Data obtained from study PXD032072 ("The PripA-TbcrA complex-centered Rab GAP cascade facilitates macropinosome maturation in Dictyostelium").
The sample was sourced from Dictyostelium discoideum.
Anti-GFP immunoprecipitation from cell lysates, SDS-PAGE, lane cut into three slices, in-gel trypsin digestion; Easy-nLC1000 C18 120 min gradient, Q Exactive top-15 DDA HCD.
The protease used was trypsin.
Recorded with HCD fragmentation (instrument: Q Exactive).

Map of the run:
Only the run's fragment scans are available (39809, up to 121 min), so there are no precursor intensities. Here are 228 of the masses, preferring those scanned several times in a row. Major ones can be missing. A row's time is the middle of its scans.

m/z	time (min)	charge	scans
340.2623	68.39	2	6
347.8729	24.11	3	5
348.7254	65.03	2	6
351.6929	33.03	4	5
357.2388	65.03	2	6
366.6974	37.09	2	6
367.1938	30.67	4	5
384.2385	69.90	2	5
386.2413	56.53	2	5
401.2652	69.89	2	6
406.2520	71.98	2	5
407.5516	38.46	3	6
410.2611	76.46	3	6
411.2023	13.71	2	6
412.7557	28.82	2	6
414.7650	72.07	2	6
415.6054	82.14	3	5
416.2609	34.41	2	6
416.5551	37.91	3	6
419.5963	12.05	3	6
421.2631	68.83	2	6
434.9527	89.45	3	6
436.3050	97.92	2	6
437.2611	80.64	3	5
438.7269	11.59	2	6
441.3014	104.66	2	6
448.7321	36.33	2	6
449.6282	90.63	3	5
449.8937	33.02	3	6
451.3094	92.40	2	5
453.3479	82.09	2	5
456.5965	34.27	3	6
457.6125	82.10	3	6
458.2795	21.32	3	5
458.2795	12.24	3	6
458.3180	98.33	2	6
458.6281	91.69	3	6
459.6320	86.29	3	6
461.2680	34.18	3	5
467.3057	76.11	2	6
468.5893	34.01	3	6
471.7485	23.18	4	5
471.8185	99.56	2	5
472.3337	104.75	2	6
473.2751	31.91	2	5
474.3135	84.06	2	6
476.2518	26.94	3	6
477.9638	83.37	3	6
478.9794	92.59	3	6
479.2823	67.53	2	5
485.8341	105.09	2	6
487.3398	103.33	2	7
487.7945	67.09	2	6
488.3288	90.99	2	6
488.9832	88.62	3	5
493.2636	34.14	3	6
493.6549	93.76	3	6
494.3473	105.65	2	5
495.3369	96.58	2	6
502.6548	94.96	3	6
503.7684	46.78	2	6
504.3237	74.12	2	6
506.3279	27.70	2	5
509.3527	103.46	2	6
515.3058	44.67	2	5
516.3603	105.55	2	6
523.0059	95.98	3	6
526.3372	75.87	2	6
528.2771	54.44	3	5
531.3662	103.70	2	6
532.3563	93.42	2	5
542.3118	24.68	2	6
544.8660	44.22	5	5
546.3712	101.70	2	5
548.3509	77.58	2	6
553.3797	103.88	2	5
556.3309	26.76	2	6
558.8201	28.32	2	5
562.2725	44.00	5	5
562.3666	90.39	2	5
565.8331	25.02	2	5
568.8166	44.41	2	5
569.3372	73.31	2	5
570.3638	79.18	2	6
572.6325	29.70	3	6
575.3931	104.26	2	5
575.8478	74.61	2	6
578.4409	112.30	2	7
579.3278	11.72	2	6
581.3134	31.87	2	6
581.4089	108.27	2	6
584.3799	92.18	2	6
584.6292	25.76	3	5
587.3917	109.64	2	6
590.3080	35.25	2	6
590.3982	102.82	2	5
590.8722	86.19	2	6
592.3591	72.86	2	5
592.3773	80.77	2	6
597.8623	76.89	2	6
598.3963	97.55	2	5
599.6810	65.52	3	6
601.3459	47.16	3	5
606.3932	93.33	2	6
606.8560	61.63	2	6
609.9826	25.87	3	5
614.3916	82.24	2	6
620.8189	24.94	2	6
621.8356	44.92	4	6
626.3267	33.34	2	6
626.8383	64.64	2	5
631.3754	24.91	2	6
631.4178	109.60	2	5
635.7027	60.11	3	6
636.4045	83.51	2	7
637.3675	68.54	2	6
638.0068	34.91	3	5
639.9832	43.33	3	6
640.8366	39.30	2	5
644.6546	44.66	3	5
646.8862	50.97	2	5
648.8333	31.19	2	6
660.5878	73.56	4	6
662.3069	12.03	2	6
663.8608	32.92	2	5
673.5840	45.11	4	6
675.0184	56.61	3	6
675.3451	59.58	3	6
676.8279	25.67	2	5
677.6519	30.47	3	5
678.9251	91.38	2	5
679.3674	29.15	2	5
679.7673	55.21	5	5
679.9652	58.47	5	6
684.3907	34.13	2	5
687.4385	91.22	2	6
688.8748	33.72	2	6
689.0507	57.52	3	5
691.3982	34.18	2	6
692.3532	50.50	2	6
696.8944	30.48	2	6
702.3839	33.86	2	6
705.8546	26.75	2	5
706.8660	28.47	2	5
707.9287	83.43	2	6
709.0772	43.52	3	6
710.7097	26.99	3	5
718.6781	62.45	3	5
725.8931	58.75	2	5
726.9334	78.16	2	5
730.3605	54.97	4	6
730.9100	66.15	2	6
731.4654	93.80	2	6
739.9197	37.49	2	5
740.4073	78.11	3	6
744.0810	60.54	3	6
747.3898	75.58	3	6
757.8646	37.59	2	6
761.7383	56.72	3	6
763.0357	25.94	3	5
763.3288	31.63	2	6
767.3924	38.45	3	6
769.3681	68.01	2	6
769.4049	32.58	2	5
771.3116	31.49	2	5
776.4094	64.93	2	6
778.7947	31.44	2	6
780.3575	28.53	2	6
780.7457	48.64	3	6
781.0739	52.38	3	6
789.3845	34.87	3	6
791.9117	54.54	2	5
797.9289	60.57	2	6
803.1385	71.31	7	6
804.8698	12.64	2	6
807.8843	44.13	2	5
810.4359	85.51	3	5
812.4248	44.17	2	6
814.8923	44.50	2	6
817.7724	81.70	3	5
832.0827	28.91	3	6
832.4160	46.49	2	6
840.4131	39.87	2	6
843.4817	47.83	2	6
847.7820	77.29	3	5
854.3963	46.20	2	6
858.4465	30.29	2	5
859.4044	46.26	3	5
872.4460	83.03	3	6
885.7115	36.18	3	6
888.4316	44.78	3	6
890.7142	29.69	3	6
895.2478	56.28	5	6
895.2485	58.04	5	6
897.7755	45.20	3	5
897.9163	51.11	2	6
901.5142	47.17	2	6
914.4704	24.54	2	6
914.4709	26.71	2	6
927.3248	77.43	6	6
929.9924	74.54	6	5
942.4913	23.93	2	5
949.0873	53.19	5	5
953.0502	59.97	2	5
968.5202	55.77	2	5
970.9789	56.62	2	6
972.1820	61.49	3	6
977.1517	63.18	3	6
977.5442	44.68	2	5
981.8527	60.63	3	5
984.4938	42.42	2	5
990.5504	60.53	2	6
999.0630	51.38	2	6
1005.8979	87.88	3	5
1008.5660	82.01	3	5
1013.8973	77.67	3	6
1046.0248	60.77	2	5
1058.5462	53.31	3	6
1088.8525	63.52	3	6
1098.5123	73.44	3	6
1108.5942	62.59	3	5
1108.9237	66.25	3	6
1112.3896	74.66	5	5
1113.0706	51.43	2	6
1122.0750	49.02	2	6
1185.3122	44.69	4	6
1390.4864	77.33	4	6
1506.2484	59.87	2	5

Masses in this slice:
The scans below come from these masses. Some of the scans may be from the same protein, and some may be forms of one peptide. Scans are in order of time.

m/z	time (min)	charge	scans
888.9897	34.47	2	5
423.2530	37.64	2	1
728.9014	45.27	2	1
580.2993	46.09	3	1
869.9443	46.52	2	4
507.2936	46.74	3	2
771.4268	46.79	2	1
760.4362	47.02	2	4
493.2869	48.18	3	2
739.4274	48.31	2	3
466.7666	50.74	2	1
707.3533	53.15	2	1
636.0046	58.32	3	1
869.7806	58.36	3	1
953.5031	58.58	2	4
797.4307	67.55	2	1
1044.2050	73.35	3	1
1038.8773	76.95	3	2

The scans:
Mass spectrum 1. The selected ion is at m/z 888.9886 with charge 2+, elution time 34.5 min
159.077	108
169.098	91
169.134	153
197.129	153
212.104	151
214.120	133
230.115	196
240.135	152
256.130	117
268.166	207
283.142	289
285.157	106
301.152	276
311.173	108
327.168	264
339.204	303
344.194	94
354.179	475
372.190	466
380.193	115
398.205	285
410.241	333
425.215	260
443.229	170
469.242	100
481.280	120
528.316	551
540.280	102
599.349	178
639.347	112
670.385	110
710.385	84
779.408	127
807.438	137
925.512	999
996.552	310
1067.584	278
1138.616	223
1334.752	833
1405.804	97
Possible peptides: {"SAAAAAPVAAAPSAAAPAAAAK": 0.99}
Protein: Large ribosomal subunit protein uL10 (rplp0, P22685)
Explained peaks:
m/z 528.32: y6
m/z 599.35: y7
m/z 670.39: y8
m/z 925.51: y11
m/z 996.55: y12
m/z 1067.58: y13
m/z 1138.62: y14
m/z 1334.75: y16
m/z 1405.80: y17
m/z 159.08: b2
m/z 230.12: b3
m/z 301.15: b4
m/z 372.19: b5
m/z 443.23: b6
m/z 540.28: b7
m/z 639.35: b8
m/z 710.39: b9
m/z 212.10: b3-H2O
m/z 283.14: b4-H2O
m/z 354.18: b5-H2O
m/z 425.22: b6-H2O
m/z 344.19: a5
m/z 169.10: internal-AP
m/z 169.13: internal-PV-CO
m/z 197.13: internal-PV
m/z 214.12: internal-AAA
m/z 240.14: internal-AAP
m/z 256.13: internal-APS
m/z 268.17: internal-APV
m/z 285.16: internal-AAAA
m/z 311.17: internal-AAAP
m/z 327.17: internal-AAPS
m/z 339.20: internal-AAPV
m/z 398.21: internal-PSAAA
m/z 410.24: internal-PVAAA

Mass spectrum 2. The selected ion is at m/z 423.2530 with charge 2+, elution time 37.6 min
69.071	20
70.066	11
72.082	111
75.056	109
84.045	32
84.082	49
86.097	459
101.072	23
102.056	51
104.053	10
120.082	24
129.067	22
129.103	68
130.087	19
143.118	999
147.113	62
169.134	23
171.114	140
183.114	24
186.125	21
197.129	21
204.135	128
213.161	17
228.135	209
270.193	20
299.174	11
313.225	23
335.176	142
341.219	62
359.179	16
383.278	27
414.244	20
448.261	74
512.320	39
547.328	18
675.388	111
Possible peptides: {"GIGAVLMGK": 0.99}
Protein: Large ribosomal subunit protein uL10 (rplp0, P22685)
Explained peaks:
m/z 147.11: y1
m/z 204.14: y2
m/z 335.18: y3
m/z 448.26: y4
m/z 547.33: y5
m/z 675.39: y7
m/z 171.11: b2
m/z 228.14: b3
m/z 299.17: b4
m/z 129.10: y1-H2O
m/z 130.09: y1-NH3
m/z 186.13: y2-H2O
m/z 143.12: a2
m/z 414.24: precursor-H2O²⁺
m/z 101.07: internal-GA-CO
m/z 129.07: internal-GA
m/z 213.16: internal-VL
m/z 341.22: internal-IGAV
m/z 72.08: Imm-V
m/z 84.08: Imm-K-NH3
m/z 86.10: Imm-L/I
m/z 104.05: Imm-M

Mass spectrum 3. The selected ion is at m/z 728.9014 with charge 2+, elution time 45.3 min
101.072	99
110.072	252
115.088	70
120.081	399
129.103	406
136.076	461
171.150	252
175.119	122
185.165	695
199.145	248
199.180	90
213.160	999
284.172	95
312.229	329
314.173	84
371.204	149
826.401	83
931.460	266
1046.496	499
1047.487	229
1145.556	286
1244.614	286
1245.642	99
Possible peptides: {"LVVVDGFNLESHK": 0.99}
Protein: Large ribosomal subunit protein uL4m (DDB_G0283275, Q54RB5)
Explained peaks:
m/z 284.17: y2
m/z 371.20: y3
m/z 931.46: y8
m/z 1046.50: y9
m/z 1145.56: y10
m/z 1244.61: y11
m/z 213.16: b2
m/z 312.23: b3
m/z 129.10: y1-H2O
m/z 185.17: a2
m/z 171.15: internal-VV-CO
m/z 199.15: internal-VV
m/z 314.17: internal-VVD
m/z 110.07: Imm-H
m/z 120.08: Imm-F

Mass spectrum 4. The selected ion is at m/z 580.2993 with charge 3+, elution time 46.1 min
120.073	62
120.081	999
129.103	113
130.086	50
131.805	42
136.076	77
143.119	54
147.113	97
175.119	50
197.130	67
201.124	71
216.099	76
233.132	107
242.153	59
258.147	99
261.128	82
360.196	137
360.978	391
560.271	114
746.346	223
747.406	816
Possible peptides: {"M[Oxidation]IVAEADFVGSSQLQK": 0.90}
Protein: Large ribosomal subunit protein uL10 (rplp0, P22685)
Explained peaks:
m/z 147.11: y1
m/z 747.41: y7
m/z 261.13: b2
m/z 360.20: b3
m/z 560.27: b5
m/z 746.35: b7
m/z 129.10: y1-H2O
m/z 130.09: y1-NH3
m/z 258.15: y2-NH3
m/z 197.13: b2-CH4SO
m/z 233.13: a2
m/z 216.10: internal-SQ
m/z 120.08: Imm-F

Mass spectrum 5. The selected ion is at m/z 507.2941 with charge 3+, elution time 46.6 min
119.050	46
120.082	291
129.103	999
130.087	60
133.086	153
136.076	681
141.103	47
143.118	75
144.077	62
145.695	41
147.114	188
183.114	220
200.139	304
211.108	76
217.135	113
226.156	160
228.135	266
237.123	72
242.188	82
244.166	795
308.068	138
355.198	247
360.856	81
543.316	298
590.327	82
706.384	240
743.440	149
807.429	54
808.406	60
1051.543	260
Possible peptides: {"LNIKPFTYGLEPK": 0.99}
Protein: Large ribosomal subunit protein uL10 (rplp0, P22685)
Explained peaks:
m/z 147.11: y1
m/z 244.17: y2
m/z 543.32: y5
m/z 706.38: y6
m/z 807.43: y7
m/z 1051.54: y9
m/z 590.33: y10²⁺
m/z 228.14: b2
m/z 129.10: y1-H2O
m/z 130.09: y1-NH3
m/z 355.20: y3-H2O
m/z 211.11: b2-NH3
m/z 226.16: b4-H2O²⁺
m/z 200.14: a2
m/z 242.19: internal-IK
m/z 120.08: Imm-F
m/z 136.08: Imm-Y

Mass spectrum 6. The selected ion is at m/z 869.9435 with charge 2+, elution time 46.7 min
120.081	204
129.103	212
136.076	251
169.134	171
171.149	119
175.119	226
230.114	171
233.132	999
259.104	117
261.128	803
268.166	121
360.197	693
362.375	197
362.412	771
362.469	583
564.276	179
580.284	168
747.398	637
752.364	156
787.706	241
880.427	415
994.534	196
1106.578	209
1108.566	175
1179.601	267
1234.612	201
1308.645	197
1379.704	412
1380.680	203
The same neutral mass as scan 4, in a different charge state. Shared peaks include scan 4's b2, b3 and y7.
Possible peptides: {"M[Oxidation]IVAEADFVGSSQLQK": 0.90}
Protein: Large ribosomal subunit protein uL10 (rplp0, P22685)
Explained peaks:
m/z 747.40: y7
m/z 1108.57: y10
m/z 1179.60: y11
m/z 1308.65: y12
m/z 261.13: b2
m/z 360.20: b3
m/z 129.10: y1-H2O
m/z 233.13: a2
m/z 120.08: Imm-F

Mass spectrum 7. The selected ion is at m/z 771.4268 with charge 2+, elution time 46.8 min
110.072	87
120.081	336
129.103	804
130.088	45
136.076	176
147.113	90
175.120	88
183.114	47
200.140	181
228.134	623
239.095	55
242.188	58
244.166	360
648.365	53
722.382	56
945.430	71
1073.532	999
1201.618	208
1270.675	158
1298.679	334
Possible peptides: {"LNIKPFTYGLEPK + a sodium ion in place of a proton (+21.982 Da) (site open)": 0.40, "other": 0.60}
Protein: Large ribosomal subunit protein uL10 (rplp0, P22685), if the peptide is right
Explained peaks:
m/z 147.11: y1
m/z 244.17: y2
m/z 1073.53: y9
m/z 1201.62: y10
m/z 228.13: b2
m/z 1298.68: b11
m/z 129.10: y1-H2O
m/z 130.09: y1-NH3
m/z 200.14: a2
m/z 1270.68: a11
m/z 242.19: internal-IK
m/z 120.08: Imm-F
m/z 136.08: Imm-Y

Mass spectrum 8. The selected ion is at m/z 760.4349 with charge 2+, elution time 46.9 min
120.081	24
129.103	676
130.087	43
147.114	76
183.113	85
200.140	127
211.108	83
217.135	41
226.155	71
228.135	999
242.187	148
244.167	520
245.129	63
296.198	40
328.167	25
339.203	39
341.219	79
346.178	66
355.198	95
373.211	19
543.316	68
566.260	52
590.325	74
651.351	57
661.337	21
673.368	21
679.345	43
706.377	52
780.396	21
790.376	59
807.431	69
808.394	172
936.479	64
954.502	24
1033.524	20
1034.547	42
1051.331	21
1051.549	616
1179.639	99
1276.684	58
Same neutral mass as scan 5, at another charge and at about the same time. The peaks in common include that scan's b2, y1, y2, y5, y6, y7, y9 and y10²⁺.
Possible peptides: {"LNIKPFTYGLEPK": 0.99}
Protein: Large ribosomal subunit protein uL10 (rplp0, P22685)
Explained peaks:
m/z 147.11: y1
m/z 244.17: y2
m/z 373.21: y3
m/z 543.32: y5
m/z 706.38: y6
m/z 807.43: y7
m/z 954.50: y8
m/z 1051.55: y9
m/z 1179.64: y10
m/z 590.33: y10²⁺
m/z 228.14: b2
m/z 341.22: b3
m/z 1276.68: b11
m/z 129.10: y1-H2O
m/z 130.09: y1-NH3
m/z 226.16: y2-H2O
m/z 355.20: y3-H2O
m/z 936.48: y8-H2O
m/z 1033.52: y9-H2O
m/z 211.11: b2-NH3
m/z 200.14: a2
m/z 217.14: internal-PF-CO
m/z 242.19: internal-IK
m/z 245.13: internal-PF
m/z 328.17: internal-PFT-H2O
m/z 346.18: internal-PFT
m/z 566.26: internal-PFTYG
m/z 679.35: internal-PFTYGL
m/z 120.08: Imm-F

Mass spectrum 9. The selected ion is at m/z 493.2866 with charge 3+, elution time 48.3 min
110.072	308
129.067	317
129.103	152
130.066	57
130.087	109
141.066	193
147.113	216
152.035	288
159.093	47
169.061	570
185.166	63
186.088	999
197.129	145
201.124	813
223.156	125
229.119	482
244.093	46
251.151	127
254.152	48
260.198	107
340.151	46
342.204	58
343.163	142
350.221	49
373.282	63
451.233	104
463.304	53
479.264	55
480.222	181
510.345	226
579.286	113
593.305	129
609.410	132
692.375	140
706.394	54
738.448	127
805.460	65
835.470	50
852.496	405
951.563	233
Possible peptides: {"GQIDIVNEVHIIK": 0.99}
Protein: Large ribosomal subunit protein uL10 (rplp0, P22685)
Explained peaks:
m/z 147.11: y1
m/z 260.20: y2
m/z 373.28: y3
m/z 510.35: y4
m/z 609.41: y5
m/z 738.45: y6
m/z 852.50: y7
m/z 951.56: y8
m/z 186.09: b2
m/z 129.10: y1-H2O
m/z 130.09: y1-NH3
m/z 835.47: y7-NH3
m/z 169.06: b2-NH3
m/z 201.12: internal-ID-CO
m/z 223.16: internal-HI-CO
m/z 229.12: internal-ID
m/z 244.09: internal-NE
m/z 251.15: internal-HI
m/z 342.20: internal-IDI
m/z 343.16: internal-VNE
m/z 350.22: internal-VHI
m/z 463.30: internal-VHII
m/z 479.26: internal-EVHI
m/z 480.22: internal-NEVH
m/z 110.07: Imm-H

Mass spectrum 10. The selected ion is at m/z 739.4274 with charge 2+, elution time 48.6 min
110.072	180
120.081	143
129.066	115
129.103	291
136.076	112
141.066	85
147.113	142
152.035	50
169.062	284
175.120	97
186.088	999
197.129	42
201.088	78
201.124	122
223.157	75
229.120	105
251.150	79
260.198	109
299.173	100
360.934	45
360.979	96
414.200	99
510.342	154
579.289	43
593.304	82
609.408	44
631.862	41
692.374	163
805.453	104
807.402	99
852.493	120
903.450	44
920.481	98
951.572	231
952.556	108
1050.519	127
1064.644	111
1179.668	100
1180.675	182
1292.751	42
Same neutral mass as scan 9, in a different charge state and at about the same time. The peaks in common include that scan's b2, y1, y2, y4, y5, y7 and y8.
Possible peptides: {"GQIDIVNEVHIIK": 0.99}
Protein: Large ribosomal subunit protein uL10 (rplp0, P22685)
Explained peaks:
m/z 147.11: y1
m/z 260.20: y2
m/z 510.34: y4
m/z 609.41: y5
m/z 852.49: y7
m/z 951.57: y8
m/z 1064.64: y9
m/z 1179.67: y10
m/z 1292.75: y11
m/z 186.09: b2
m/z 299.17: b3
m/z 414.20: b4
m/z 129.10: y1-H2O
m/z 169.06: b2-NH3
m/z 201.12: internal-ID-CO
m/z 223.16: internal-HI-CO
m/z 229.12: internal-ID
m/z 251.15: internal-HI
m/z 110.07: Imm-H

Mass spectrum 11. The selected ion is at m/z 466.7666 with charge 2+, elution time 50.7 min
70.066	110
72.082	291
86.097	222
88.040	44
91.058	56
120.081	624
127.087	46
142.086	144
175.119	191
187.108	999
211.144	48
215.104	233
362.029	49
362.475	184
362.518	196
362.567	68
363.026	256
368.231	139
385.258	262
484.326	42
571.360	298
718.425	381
Possible peptides: {"DVFSVPLR": 0.99}
Protein: Large ribosomal subunit protein uL4m (DDB_G0283275, Q54RB5)
Explained peaks:
m/z 175.12: y1
m/z 385.26: y3
m/z 484.33: y4
m/z 571.36: y5
m/z 718.43: y6
m/z 215.10: b2
m/z 368.23: y3-NH3
m/z 88.04: a1
m/z 187.11: a2
m/z 211.14: internal-PL
m/z 70.07: Imm-P
m/z 72.08: Imm-V
m/z 86.10: Imm-L/I
m/z 120.08: Imm-F

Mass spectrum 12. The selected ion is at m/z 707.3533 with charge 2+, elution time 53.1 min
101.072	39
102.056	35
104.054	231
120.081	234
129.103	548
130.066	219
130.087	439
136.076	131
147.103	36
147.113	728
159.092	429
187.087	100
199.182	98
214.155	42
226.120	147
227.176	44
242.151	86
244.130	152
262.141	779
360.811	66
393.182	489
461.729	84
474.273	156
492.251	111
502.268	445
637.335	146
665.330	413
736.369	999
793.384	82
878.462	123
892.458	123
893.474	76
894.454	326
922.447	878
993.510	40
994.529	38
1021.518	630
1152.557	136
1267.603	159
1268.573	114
Possible peptides: {"QLEQSSTTVRDK with a sodium ion in place of a proton (+21.982 Da); the site is not settled": 0.40, "other": 0.60}
Protein: Ubiquitin domain-containing protein (DDB_G0269462, Q55DZ2), if the peptide is right
Explained peaks:
m/z 147.11: y1
m/z 262.14: y2
m/z 893.47: y8
m/z 1021.52: y9
m/z 242.15: b2
m/z 393.18: b3
m/z 1152.56: b10
m/z 1267.60: b11
m/z 129.10: y1-H2O
m/z 130.09: y1-NH3
m/z 244.13: y2-H2O
m/z 502.27: y9-H2O²⁺
m/z 101.07: a1
m/z 214.16: a2

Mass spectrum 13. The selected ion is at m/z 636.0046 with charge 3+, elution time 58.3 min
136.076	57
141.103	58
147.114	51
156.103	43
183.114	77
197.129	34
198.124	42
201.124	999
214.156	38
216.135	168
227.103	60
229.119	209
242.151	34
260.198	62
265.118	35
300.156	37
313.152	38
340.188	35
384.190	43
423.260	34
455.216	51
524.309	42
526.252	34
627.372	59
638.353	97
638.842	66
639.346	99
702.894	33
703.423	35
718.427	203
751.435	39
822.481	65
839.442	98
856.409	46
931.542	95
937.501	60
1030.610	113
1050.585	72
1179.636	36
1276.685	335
Possible peptides: {"DLADSKPELDALNTYLK": 0.99}
Protein: Large ribosomal subunit protein uL10 (rplp0, P22685)
Explained peaks:
m/z 147.11: y1
m/z 260.20: y2
m/z 423.26: y3
m/z 524.31: y4
m/z 638.35: y5
m/z 751.44: y6
m/z 822.48: y7
m/z 937.50: y8
m/z 1050.59: y9
m/z 1179.64: y10
m/z 1276.69: y11
m/z 638.84: y11²⁺
m/z 702.89: y12²⁺
m/z 839.44: y15²⁺
m/z 229.12: b2
m/z 300.16: b3
m/z 856.41: b8
m/z 201.12: a2
m/z 198.12: internal-SK-H2O
m/z 216.14: internal-SK
m/z 227.10: internal-PE
m/z 265.12: internal-TY
m/z 340.19: internal-PEL
m/z 455.22: internal-PELD
m/z 526.25: internal-PELDA
m/z 136.08: Imm-Y
m/z 639.35: y11²⁺ 13C

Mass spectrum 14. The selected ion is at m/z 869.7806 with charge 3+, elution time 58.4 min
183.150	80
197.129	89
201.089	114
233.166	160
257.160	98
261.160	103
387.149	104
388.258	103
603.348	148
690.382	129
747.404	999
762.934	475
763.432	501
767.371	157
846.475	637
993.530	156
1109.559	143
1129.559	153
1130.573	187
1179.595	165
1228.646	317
Relative to scan 4, this peptide measures about 868.44 Da heavier. Shared peaks include scan 4's y7. Shifted by that mass: that scan's b2 to 1129.56 (b9 here), b3 to 1228.65 (b10 here).
Possible peptides: {"LFTTYDKM[Oxidation]IVAEADFVGSSQLQK": 0.90}
Protein: Large ribosomal subunit protein uL10 (rplp0, P22685)
Explained peaks:
m/z 388.26: y3
m/z 603.35: y5
m/z 690.38: y6
m/z 747.40: y7
m/z 846.48: y8
m/z 993.53: y9
m/z 1179.60: y11
m/z 261.16: b2
m/z 1129.56: b9
m/z 1228.65: b10
m/z 257.16: y2-H2O
m/z 233.17: a2
m/z 201.09: internal-AE

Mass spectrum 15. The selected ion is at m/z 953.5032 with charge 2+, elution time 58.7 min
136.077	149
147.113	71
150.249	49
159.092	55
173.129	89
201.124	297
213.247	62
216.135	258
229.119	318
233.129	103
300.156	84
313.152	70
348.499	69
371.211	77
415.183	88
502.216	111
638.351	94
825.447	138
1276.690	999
Same neutral mass as scan 13, at another charge and at about the same time. Recurring here: that scan's b2, b3, y1, y5 and y11.
Possible peptides: {"DLADSKPELDALNTYLK": 0.90}
Protein: Large ribosomal subunit protein uL10 (rplp0, P22685)
Explained peaks:
m/z 147.11: y1
m/z 638.35: y5
m/z 1276.69: y11
m/z 229.12: b2
m/z 300.16: b3
m/z 415.18: b4
m/z 502.22: b5
m/z 201.12: a2
m/z 216.14: internal-SK
m/z 136.08: Imm-Y

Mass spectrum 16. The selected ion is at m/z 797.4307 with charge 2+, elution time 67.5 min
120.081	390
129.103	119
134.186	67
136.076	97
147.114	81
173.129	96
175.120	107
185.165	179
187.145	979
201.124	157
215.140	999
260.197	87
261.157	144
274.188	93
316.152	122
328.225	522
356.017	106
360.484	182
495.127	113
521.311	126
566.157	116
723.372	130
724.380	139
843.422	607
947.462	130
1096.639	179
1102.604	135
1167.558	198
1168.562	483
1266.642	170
Possible peptides: {"TLLVDSEISDFLNK": 0.99}
Protein: Large ribosomal subunit protein uL4m (DDB_G0283275, Q54RB5)
Explained peaks:
m/z 147.11: y1
m/z 261.16: y2
m/z 521.31: y4
m/z 723.37: y6
m/z 1167.56: y10
m/z 215.14: b2
m/z 328.23: b3
m/z 129.10: y1-H2O
m/z 187.15: a2
m/z 173.13: internal-IS-CO
m/z 201.12: internal-IS
m/z 316.15: internal-ISD
m/z 120.08: Imm-F

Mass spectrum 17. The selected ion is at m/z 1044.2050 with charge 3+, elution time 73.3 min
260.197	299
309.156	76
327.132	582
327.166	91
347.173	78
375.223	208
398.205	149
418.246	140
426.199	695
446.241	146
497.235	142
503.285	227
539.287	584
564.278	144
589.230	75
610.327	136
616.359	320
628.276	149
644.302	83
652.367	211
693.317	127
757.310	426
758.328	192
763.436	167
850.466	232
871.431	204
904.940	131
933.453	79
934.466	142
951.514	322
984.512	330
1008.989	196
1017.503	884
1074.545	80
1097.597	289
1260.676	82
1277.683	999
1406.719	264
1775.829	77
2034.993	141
Possible peptides: {"AGVFAPNDVIIPAGPTGM[Oxidation]EPTQTSFLQDLK": 0.99}
Protein: Large ribosomal subunit protein uL10 (rplp0, P22685)
Explained peaks:
m/z 260.20: y2
m/z 375.22: y3
m/z 503.29: y4
m/z 616.36: y5
m/z 763.44: y6
m/z 850.47: y7
m/z 951.51: y8
m/z 1277.68: y11
m/z 1406.72: y12
m/z 904.94: y16²⁺
m/z 933.45: y17²⁺
m/z 1017.50: y19²⁺
m/z 446.24: b5
m/z 871.43: b9
m/z 984.51: b10
m/z 1097.60: b11
m/z 1008.99: y19-NH3²⁺
m/z 2034.99: b21-NH3
m/z 418.25: a5
m/z 309.16: internal-PTQ-H2O
m/z 327.13: internal-PND
m/z 327.17: internal-PTQ
m/z 426.20: internal-PNDV
m/z 539.29: internal-PNDVI
m/z 652.37: internal-PNDVII

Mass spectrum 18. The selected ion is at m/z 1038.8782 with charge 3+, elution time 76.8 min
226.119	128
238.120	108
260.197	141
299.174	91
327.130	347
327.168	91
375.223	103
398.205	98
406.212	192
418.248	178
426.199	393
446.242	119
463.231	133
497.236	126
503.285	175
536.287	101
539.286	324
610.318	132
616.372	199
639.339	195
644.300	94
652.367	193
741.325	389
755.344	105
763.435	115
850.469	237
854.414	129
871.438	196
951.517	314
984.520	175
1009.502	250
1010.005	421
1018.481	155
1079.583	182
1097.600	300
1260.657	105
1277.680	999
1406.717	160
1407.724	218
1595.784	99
Relative to scan 17, this peptide measures about 15.98 Da lighter. Shared peaks include that scan's y3, y4, y5, y6, y7, y8, y11 and y12. Moved by the same mass, divided by the ion's charge: scan 17's y19²⁺ to 1009.50.
Possible peptides: {"AGVFAPNDVIIPAGPTGMEPTQTSFLQDLK": 0.90}
Protein: Large ribosomal subunit protein uL10 (rplp0, P22685)
Explained peaks:
m/z 260.20: y2
m/z 375.22: y3
m/z 503.29: y4
m/z 616.37: y5
m/z 763.44: y6
m/z 850.47: y7
m/z 951.52: y8
m/z 1079.58: y9
m/z 1277.68: y11
m/z 639.34: y11²⁺
m/z 1406.72: y12
m/z 1009.50: y19²⁺
m/z 446.24: b5
m/z 871.44: b9
m/z 984.52: b10
m/z 1097.60: b11
m/z 1260.66: y11-NH3
m/z 755.34: b8-NH3
m/z 854.41: b9-NH3
m/z 418.25: a5
m/z 226.12: internal-PAG
m/z 327.13: internal-PND
m/z 327.17: internal-PTQ
m/z 426.20: internal-PNDV
m/z 539.29: internal-PNDVI
m/z 652.37: internal-PNDVII
m/z 1010.01: y19²⁺ 13C
m/z 1407.72: y12 13C

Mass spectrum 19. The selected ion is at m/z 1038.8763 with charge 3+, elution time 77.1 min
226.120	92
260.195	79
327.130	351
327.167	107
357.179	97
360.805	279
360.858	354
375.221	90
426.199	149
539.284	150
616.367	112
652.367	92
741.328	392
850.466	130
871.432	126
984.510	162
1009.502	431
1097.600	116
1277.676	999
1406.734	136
The same precursor as scan 18 and at about the same time. The peaks in common include scan 18's b11, y2, y3, y5, y7, y11, y12 and y19²⁺.
Possible peptides: {"AGVFAPNDVIIPAGPTGMEPTQTSFLQDLK": 0.90}
Protein: Large ribosomal subunit protein uL10 (rplp0, P22685)
Explained peaks:
m/z 260.20: y2
m/z 375.22: y3
m/z 616.37: y5
m/z 850.47: y7
m/z 1277.68: y11
m/z 1406.73: y12
m/z 1009.50: y19²⁺
m/z 871.43: b9
m/z 984.51: b10
m/z 1097.60: b11
m/z 226.12: internal-PAG
m/z 327.13: internal-PND
m/z 327.17: internal-PTQ
m/z 357.18: internal-LQD
m/z 426.20: internal-PNDV
m/z 539.28: internal-PNDVI
m/z 652.37: internal-PNDVII

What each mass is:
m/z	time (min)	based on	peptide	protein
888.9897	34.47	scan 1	SAAAAAPVAAAPSAAAPAAAAK	rplp0
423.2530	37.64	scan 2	GIGAVLMGK	rplp0
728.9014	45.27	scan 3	LVVVDGFNLESHK	Large ribosomal subunit protein uL4m (Q54RB5)
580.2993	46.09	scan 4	M[Oxidation]IVAEADFVGSSQLQK	rplp0
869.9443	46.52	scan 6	M[Oxidation]IVAEADFVGSSQLQK	rplp0
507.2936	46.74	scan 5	LNIKPFTYGLEPK	rplp0
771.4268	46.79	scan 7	LNIKPFTYGLEPK, carrying a sodium ion in place of a proton (+21.982 Da) at an undetermined site (only a guess)	rplp0, if the peptide is right
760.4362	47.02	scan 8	LNIKPFTYGLEPK	rplp0
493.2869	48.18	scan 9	GQIDIVNEVHIIK	rplp0
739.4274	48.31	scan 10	GQIDIVNEVHIIK	rplp0
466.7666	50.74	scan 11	DVFSVPLR	Large ribosomal subunit protein uL4m (Q54RB5)
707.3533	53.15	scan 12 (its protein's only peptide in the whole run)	QLEQSSTTVRDK with a sodium ion in place of a proton (+21.982 Da) (unlocalised) (only a guess)	Ubiquitin domain-containing protein (Q55DZ2), if the peptide is right (rests on one peptide)
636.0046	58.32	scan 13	DLADSKPELDALNTYLK	rplp0
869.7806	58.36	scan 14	LFTTYDKM[Oxidation]IVAEADFVGSSQLQK	rplp0
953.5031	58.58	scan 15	DLADSKPELDALNTYLK	rplp0
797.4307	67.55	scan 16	TLLVDSEISDFLNK	Large ribosomal subunit protein uL4m (Q54RB5)
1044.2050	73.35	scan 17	AGVFAPNDVIIPAGPTGM[Oxidation]EPTQTSFLQDLK	rplp0
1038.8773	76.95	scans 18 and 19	AGVFAPNDVIIPAGPTGMEPTQTSFLQDLK	rplp0

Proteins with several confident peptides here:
- Scans 1, 2, 4, 5, 6, 8, 9, 10, 13, 14, 15, 17, 18 and 19: 8 peptides of Large ribosomal subunit protein uL10 (rplp0, P22685). These scans cover residues 19-41, 48-56, 66-82, 112-141, 149-161, 177-189 and 263-284 of its 305 residues. Scan 7 may belong here too.
- Scans 3, 11 and 16: 3 peptides of Large ribosomal subunit protein uL4m (DDB_G0283275, Q54RB5). These scans cover residues 71-78, 172-184 and 199-212 of its 258 residues.